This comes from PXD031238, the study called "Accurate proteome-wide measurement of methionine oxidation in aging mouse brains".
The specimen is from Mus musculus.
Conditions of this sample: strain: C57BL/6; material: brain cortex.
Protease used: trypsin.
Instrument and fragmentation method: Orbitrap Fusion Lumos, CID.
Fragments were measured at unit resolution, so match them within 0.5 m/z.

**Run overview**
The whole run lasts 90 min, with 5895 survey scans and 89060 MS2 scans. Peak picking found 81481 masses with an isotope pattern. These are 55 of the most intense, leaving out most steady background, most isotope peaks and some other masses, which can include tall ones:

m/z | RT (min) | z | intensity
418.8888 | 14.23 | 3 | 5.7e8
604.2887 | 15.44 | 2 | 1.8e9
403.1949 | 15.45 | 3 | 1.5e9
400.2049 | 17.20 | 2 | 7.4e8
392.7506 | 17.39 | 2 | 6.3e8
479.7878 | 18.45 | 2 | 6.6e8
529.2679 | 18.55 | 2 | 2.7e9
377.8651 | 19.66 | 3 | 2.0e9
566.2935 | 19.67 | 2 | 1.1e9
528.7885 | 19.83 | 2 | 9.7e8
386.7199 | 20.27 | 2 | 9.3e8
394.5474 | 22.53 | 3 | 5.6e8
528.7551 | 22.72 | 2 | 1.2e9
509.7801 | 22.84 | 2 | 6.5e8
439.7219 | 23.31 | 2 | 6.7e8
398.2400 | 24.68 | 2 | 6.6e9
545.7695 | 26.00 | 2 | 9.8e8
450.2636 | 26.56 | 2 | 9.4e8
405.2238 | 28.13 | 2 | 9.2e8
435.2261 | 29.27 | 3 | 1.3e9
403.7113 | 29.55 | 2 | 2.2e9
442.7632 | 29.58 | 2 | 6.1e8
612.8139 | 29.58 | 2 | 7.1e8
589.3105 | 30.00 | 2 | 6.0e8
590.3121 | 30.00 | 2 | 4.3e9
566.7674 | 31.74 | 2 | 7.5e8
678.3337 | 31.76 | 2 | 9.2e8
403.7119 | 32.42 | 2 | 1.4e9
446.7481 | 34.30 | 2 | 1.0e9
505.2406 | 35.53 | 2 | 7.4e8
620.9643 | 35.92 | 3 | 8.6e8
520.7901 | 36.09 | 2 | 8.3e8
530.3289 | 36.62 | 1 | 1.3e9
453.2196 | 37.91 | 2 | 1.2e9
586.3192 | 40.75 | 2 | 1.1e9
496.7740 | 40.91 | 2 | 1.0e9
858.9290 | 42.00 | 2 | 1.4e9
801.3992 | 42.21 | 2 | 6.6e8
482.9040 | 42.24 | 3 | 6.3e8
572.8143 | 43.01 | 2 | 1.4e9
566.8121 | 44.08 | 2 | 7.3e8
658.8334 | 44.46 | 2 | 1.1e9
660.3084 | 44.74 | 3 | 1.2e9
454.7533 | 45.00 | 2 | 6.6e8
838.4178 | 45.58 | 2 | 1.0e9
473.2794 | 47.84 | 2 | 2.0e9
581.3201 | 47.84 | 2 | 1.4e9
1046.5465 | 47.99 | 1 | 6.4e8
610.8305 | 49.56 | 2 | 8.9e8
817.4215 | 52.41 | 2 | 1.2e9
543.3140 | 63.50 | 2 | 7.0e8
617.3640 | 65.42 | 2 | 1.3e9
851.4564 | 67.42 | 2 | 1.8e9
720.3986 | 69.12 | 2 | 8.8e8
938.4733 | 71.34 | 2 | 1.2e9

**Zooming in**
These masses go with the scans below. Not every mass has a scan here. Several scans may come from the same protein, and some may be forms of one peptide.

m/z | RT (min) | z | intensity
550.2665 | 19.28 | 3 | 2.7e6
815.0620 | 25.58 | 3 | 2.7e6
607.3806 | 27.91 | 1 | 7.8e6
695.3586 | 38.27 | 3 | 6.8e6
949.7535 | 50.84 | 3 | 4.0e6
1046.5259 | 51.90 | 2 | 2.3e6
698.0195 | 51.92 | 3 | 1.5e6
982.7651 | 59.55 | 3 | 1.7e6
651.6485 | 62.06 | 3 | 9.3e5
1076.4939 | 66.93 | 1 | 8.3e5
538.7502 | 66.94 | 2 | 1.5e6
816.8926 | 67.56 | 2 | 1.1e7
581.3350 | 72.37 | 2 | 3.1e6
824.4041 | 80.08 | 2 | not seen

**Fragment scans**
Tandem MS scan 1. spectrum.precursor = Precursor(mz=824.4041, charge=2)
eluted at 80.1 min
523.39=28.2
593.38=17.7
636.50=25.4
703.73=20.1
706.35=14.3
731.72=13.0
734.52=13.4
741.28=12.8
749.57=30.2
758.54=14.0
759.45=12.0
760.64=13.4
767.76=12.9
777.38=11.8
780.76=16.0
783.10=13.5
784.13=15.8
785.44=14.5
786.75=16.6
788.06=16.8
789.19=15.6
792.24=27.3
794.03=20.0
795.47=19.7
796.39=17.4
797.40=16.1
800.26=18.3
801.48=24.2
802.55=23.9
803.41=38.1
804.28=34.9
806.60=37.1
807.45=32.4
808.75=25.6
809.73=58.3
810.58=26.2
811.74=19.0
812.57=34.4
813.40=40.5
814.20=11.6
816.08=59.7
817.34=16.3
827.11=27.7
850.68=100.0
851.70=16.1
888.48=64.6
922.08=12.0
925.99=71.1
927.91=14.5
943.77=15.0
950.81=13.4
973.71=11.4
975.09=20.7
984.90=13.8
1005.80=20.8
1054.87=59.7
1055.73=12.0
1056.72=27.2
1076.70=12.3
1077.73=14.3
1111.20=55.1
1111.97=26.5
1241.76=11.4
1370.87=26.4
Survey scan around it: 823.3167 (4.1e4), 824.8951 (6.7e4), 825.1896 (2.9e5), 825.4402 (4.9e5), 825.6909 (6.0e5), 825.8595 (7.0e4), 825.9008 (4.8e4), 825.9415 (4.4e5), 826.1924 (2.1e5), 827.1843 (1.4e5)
Putative peptide: no reliable match

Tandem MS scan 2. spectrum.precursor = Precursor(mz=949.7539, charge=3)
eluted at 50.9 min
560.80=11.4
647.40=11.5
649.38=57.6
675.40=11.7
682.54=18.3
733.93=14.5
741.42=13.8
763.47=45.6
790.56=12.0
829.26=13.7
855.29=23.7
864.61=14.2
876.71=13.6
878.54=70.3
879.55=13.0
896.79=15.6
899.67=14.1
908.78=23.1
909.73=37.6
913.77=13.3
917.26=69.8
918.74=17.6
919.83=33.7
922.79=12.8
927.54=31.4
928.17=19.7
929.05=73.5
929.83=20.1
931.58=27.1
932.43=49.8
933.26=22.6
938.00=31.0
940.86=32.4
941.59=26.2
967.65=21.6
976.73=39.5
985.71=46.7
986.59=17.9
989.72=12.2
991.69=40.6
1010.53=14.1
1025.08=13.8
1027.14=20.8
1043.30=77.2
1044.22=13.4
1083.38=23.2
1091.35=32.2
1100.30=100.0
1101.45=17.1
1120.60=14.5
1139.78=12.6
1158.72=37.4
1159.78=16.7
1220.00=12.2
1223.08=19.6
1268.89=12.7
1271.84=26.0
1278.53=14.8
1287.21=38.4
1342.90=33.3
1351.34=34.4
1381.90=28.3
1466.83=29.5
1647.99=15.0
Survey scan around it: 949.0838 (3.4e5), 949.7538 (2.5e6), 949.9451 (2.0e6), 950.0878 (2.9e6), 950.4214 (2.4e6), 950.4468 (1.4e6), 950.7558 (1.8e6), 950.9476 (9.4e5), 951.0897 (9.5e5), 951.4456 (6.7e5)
Putative peptide: ASHLGSELGGTEELCCAAELDNPM[+15.9949]QQK [good, 90%]
Source protein: Phospholipid transfer protein C2CD2L (C2cd2l, Q80X80)
Marked peaks:
647.40 → y5
876.71 → y7
989.72 → y8
1466.83 → y13
790.56 → y14^2
855.29 → y15^2
919.83 → y16^2
1027.14 → y19^2
909.73 → b10
1010.53 → b11
1139.78 → b12
1268.89 → b13
1381.90 → b14
1223.08 → b24^2
1287.21 → b25^2
1351.34 → b26^2
733.93 → y13^2 or b15-H2O^2

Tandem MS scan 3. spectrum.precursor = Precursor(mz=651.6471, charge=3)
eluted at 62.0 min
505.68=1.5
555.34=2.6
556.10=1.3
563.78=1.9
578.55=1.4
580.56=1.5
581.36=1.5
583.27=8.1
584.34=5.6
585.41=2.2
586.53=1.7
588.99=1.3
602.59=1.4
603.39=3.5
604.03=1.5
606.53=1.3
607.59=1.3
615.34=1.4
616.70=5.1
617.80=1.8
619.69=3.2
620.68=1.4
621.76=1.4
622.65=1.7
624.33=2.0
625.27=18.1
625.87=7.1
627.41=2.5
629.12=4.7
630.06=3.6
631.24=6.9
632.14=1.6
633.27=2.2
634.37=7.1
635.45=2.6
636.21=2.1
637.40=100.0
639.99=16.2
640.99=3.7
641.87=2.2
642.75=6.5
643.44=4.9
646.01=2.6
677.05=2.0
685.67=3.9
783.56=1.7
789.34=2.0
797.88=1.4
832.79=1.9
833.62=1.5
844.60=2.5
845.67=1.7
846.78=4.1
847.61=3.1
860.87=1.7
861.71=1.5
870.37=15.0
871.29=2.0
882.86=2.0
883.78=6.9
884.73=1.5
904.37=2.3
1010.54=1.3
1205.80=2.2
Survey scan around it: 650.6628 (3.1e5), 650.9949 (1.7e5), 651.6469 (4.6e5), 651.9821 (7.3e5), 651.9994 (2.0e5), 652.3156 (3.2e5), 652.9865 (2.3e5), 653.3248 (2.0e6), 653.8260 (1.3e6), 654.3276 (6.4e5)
Putative peptide: unassigned

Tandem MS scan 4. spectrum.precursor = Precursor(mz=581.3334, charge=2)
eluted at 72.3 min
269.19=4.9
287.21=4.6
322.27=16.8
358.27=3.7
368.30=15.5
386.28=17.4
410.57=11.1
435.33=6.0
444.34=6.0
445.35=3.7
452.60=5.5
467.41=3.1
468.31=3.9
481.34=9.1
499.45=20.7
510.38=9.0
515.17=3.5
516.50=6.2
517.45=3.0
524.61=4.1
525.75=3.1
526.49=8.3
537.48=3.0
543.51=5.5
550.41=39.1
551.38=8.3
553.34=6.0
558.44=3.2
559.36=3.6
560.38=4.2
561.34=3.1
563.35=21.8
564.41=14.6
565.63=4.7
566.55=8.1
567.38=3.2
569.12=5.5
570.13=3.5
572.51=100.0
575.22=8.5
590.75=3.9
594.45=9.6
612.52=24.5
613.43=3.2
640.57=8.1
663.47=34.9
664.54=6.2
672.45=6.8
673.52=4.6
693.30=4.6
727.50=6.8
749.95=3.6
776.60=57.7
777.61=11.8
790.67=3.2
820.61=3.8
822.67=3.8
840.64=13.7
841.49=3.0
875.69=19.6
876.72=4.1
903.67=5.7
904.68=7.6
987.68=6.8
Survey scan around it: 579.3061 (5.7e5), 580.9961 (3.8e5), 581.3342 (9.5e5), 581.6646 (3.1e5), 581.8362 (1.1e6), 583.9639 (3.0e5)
Putative peptide: GGTAVILDIFR [firm, 99%]
Source protein: N-terminal EF-hand calcium-binding protein 2 (Necab2, Q91ZP9)
Marked peaks:
322.27 → y2
435.33 → y3
550.41 → y4
663.47 → y5
776.60 → y6
875.69 → y7
287.21 → b4
386.28 → b5
499.45 → b6
612.52 → b7
727.50 → b8
840.64 → b9
987.68 → b10
269.19 → b4-H2O
368.30 → b5-H2O
481.34 → b6-H2O
594.45 → b7-H2O
822.67 → b9-H2O
572.51 → parent-H2O^2
551.38 → y4 13C
613.43 → b7 13C
664.54 → y5 13C
777.61 → y6 13C
841.49 → b9 13C
876.72 → y7 13C

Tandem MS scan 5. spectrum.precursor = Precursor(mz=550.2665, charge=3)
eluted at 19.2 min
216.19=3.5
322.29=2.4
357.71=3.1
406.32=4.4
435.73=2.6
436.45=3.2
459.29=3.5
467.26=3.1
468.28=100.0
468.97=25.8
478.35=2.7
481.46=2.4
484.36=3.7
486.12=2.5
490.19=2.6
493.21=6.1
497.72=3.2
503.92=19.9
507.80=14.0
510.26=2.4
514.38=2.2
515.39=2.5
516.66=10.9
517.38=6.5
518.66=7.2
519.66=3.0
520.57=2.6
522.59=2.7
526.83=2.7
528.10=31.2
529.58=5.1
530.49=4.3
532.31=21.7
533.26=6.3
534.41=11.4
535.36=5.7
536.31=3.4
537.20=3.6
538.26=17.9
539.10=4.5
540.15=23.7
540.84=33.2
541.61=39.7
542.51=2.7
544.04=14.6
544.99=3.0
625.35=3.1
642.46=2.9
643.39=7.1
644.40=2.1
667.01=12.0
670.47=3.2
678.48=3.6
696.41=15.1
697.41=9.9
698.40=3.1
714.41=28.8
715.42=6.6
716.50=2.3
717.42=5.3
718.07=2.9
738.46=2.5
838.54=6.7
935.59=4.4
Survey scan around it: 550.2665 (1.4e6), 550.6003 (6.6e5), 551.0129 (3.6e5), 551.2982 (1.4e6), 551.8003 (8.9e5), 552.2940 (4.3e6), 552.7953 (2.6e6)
Putative peptide: NTTPTGAAPPAGM[+15.9949]TSTR picked at isotope +2 [fair, 65%]
Source protein: Microtubule-associated protein 4 (Map4, P27546), if the peptide is right
Marked peaks:
467.26 → y9^2
538.26 → y11^2
216.19 → b2
515.39 → b5
643.39 → b7
714.41 → b8
696.41 → b8-H2O
644.40 → b7 13C
715.42 → b8 13C

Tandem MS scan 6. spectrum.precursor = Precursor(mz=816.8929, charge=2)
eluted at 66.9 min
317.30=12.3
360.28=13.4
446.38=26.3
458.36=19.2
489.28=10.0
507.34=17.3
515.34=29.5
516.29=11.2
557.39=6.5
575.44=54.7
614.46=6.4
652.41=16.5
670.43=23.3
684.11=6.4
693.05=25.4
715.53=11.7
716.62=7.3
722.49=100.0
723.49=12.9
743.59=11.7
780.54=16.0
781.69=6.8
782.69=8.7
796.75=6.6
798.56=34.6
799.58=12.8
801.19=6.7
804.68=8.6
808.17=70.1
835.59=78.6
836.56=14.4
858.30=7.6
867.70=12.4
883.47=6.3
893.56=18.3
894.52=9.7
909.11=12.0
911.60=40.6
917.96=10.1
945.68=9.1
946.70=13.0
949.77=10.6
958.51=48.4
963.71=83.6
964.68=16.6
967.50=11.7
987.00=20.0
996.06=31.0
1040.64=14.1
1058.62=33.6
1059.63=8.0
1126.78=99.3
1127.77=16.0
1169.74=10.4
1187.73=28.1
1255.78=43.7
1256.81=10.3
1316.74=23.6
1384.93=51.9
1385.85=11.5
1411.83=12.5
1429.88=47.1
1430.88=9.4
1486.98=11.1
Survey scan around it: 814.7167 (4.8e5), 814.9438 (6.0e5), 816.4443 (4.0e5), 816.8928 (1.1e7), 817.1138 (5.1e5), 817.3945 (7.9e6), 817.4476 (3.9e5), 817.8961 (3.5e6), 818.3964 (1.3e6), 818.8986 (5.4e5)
Putative peptide: FTEEYQLFEELGK [firm, 99%]
Source protein: Calcium/calmodulin-dependent protein kinase type II subunit alpha (Camk2a, P11798)
Marked peaks:
317.30 → y3
446.38 → y4
575.44 → y5
722.49 → y6
835.59 → y7
963.71 → y8
1126.78 → y9
1255.78 → y10
1384.93 → y11
693.05 → y11^2
743.59 → y12^2
507.34 → b4
670.43 → b5
798.56 → b6
911.60 → b7
1058.62 → b8
1187.73 → b9
1316.74 → b10
1429.88 → b11
1486.98 → b12
557.39 → y5-H2O
945.68 → y8-H2O
946.70 → y8-NH3
684.11 → y11-H2O^2
360.28 → b3-H2O
489.28 → b4-H2O
652.41 → b5-H2O
780.54 → b6-H2O
893.56 → b7-H2O
1040.64 → b8-H2O
1169.74 → b9-H2O
1411.83 → b11-H2O
883.47 → a7
808.17 → parent-H2O^2
723.49 → y6 13C
781.69 → b6-H2O 13C
799.58 → b6 13C
836.56 → y7 13C
964.68 → y8 13C
1059.63 → b8 13C
1127.77 → y9 13C
1256.81 → y10 13C
1385.85 → y11 13C
1430.88 → b11 13C

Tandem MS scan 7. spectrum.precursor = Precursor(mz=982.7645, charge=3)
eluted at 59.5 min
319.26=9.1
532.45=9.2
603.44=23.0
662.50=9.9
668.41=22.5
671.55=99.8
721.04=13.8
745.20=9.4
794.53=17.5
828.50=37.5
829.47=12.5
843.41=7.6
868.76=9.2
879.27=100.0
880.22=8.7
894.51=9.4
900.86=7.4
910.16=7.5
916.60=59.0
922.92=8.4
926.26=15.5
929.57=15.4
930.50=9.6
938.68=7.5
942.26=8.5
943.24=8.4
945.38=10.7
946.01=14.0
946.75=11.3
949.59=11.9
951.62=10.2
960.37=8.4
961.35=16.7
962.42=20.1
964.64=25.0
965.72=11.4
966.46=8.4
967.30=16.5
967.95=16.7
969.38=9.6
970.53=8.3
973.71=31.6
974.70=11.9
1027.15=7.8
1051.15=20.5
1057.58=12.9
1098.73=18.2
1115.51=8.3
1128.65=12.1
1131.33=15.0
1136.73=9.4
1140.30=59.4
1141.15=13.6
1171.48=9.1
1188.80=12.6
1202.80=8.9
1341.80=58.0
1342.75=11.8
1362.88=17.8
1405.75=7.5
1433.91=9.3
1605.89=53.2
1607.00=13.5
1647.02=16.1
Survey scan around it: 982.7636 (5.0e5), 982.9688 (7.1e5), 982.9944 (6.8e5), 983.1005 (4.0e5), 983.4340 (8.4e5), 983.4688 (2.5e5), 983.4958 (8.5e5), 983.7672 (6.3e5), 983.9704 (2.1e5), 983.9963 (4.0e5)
Putative peptide: IEDYFPEYANYTVPEDATPDAGEDPK [good, 90%]
Source protein: Guanine nucleotide-binding protein G(olf) subunit alpha (Gnal, Q8CGK7)
Marked peaks:
828.50 → y8
929.57 → y9
1115.51 → y11
1341.80 → y13
671.55 → y13^2
721.04 → y14^2
910.16 → y17^2
1027.15 → y19^2
1140.30 → y21^2
668.41 → b5
894.51 → b7
1057.58 → b8
1128.65 → b9
1405.75 → b11
1605.89 → b13
916.60 → b15^2
973.71 → b16^2
662.50 → y13-H2O^2
900.86 → y17-H2O^2
794.53 → b13-H2O^2
1051.15 → b18-H2O^2
829.47 → y8 13C
930.50 → y9 13C
1342.75 → y13 13C
1607.00 → b13 13C

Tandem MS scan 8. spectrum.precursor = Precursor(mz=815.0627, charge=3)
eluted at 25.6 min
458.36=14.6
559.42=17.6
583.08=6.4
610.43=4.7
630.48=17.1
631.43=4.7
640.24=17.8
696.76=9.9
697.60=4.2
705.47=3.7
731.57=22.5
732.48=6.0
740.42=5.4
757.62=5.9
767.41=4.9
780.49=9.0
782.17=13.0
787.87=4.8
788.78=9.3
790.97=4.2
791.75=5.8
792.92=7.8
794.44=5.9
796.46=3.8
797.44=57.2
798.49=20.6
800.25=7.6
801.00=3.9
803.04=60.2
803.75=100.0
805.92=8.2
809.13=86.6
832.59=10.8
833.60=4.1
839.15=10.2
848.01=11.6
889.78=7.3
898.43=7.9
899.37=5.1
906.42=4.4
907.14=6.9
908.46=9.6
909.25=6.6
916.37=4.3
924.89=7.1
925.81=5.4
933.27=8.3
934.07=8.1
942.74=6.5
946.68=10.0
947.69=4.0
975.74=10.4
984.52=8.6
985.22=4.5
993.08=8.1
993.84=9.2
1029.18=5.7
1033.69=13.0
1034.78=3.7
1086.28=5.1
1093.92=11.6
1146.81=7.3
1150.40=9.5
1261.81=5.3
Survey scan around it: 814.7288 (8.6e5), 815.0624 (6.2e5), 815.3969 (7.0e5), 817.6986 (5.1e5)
Putative peptide: QKEAGLSQSHDDLSNTTATPSVR picked at isotope +1 [fair, 70%]; or Q[+0.9840]KEAGLSQSHDDLSNTTATPSVR [speculative, 10%]; or QKEAGLSQ[+0.9840]SHDDLSNTTATPSVR [speculative, 5%]
Source protein: Phospholipid transfer protein C2CD2L (C2cd2l, Q80X80)
Marked peaks for the leading candidate:
458.36 → y4
559.42 → y5
630.48 → y6
731.57 → y7
832.59 → y8
946.68 → y9
1033.69 → y10
1146.81 → y11
1261.81 → y12
757.62 → y14^2
801.00 → y15^2
908.46 → y17^2
993.84 → y19^2
1029.18 → y20^2
1093.92 → y21^2
705.47 → b13^2
805.92 → b15^2
907.14 → b17^2
942.74 → b18^2
993.08 → b19^2
610.43 → b6-NH3
809.13 → parent-H2O^3
732.48 → y7 13C
833.60 → y8 13C
947.69 → y9 13C
1034.78 → y10 13C

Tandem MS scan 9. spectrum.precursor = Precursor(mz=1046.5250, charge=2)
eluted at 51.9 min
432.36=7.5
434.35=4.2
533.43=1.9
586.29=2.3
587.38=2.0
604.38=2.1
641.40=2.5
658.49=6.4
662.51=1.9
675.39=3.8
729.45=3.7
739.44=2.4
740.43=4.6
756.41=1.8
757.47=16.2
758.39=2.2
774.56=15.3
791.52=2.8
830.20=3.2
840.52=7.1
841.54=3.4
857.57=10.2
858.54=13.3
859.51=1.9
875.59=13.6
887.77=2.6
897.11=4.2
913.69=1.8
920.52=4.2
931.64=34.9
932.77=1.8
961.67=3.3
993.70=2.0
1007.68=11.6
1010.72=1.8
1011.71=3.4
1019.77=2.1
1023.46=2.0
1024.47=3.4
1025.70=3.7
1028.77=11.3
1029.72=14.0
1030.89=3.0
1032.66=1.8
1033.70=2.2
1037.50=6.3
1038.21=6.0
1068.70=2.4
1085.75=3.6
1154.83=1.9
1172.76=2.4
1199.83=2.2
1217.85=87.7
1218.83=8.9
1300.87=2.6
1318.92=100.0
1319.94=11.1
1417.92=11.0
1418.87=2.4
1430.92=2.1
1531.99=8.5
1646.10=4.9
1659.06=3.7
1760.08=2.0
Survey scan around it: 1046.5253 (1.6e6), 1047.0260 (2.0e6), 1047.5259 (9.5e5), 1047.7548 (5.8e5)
Putative peptide: VAEFNNVTPLSEEEVTSVK [firm, 99%]
Source protein: Microtubule-associated protein 4 (Map4, P27546)
Marked peaks:
434.35 → y4
662.51 → y6
791.52 → y7
920.52 → y8
1007.68 → y9
1217.85 → y11
1318.92 → y12
1417.92 → y13
1531.99 → y14
1646.10 → y15
897.11 → y16^2
961.67 → y17^2
675.39 → b6
774.56 → b7
875.59 → b8
1085.75 → b10
1172.76 → b11
1430.92 → b13
1659.06 → b15
1760.08 → b16
1199.83 → y11-H2O
1300.87 → y12-H2O
658.49 → b6-NH3
757.47 → b7-NH3
857.57 → b8-H2O
858.54 → b8-NH3
1068.70 → b10-NH3
1154.83 → b11-H2O
758.39 → b7-NH3 13C
859.51 → b8-NH3 13C
1218.83 → y11 13C
1319.94 → y12 13C
1418.87 → y13 13C

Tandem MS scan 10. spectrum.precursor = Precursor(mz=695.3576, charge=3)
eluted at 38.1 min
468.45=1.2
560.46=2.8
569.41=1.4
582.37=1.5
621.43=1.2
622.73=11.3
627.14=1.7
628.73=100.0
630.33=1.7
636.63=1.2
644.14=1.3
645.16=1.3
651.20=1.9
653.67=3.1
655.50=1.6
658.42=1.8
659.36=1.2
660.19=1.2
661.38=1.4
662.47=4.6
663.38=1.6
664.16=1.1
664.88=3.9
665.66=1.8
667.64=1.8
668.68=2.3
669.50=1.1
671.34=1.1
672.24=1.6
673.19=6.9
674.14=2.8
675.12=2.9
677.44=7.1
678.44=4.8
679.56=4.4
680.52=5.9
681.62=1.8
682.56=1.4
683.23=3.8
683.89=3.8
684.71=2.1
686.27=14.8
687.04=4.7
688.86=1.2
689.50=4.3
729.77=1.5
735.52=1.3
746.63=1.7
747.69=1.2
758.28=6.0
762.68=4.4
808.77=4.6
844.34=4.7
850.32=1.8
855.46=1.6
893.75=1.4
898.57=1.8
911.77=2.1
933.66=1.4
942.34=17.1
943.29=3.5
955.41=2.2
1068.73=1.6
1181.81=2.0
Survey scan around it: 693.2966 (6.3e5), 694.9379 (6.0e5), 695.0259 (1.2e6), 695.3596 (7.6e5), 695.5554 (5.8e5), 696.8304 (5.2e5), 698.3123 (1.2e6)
Putative peptide: unassigned

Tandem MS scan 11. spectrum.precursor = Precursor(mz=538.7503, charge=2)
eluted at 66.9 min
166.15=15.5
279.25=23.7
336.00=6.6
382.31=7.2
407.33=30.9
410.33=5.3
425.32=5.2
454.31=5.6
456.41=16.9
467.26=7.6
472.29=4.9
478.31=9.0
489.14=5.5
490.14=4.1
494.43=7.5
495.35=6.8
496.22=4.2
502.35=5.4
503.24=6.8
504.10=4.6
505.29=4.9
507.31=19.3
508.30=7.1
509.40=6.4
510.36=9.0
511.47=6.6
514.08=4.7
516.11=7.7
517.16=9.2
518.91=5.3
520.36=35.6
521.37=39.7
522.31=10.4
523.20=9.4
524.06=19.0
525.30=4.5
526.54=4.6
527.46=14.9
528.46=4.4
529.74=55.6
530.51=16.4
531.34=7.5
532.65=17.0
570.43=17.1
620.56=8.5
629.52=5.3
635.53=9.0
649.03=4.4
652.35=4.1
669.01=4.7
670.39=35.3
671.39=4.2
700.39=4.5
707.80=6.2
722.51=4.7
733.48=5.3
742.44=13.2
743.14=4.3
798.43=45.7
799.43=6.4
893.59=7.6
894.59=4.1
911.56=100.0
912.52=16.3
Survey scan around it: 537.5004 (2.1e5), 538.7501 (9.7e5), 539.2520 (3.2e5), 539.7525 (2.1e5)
Relative to scan 6, this peptide measures about 556.29 Da lighter. Shared peaks include that scan's b4, b5, b6 and b7. Moved by the same mass: that scan's y6 to 166.15 (y1 here), y7 to 279.25 (y2 here), y8 to 407.33 (y3 here), y9 to 570.43 (y4 here).
Putative peptide: FTEEYQLF [firm, 98%]
Source protein: Calcium/calmodulin-dependent protein kinase type II subunit alpha (Camk2a, P11798)
Marked peaks:
166.15 → y1
279.25 → y2
407.33 → y3
570.43 → y4
507.31 → b4
670.39 → b5
798.43 → b6
911.56 → b7
652.35 → b5-H2O
893.59 → b7-H2O
529.74 → parent-H2O^2
508.30 → b4 13C
671.39 → b5 13C
799.43 → b6 13C

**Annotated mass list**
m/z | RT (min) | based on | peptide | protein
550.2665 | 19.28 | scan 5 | NTTPTGAAPPAGM[+15.9949]TSTR picked at isotope +2 (uncertain) | Map4, if the peptide is right
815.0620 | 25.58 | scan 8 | QKEAGLSQSHDDLSNTTATPSVR picked at isotope +1 (modification uncertain) | C2cd2l
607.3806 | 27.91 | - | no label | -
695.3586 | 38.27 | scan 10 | no label | -
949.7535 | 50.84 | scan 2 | ASHLGSELGGTEELCCAAELDNPM[+15.9949]QQK | C2cd2l
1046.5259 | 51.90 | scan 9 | VAEFNNVTPLSEEEVTSVK | Map4
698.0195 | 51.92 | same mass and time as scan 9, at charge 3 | VAEFNNVTPLSEEEVTSVK | Map4
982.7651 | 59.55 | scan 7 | IEDYFPEYANYTVPEDATPDAGEDPK | Gnal
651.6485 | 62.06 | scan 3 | no label | -
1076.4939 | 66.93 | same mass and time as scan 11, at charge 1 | FTEEYQLF | Camk2a
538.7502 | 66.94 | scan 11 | FTEEYQLF | Camk2a
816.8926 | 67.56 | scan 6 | FTEEYQLFEELGK | Camk2a
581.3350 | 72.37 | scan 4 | GGTAVILDIFR | Necab2
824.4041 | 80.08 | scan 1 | no label | -

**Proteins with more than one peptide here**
- Scans 2 and 8: 2 peptides of Phospholipid transfer protein C2CD2L (C2cd2l, Q80X80). These scans cover residues 295-321 and 654-676 of its 706 residues.
- Scans 6 and 11: 2 peptides of Calcium/calmodulin-dependent protein kinase type II subunit alpha (Camk2a, P11798). These scans cover residues 9-21 of its 478 residues.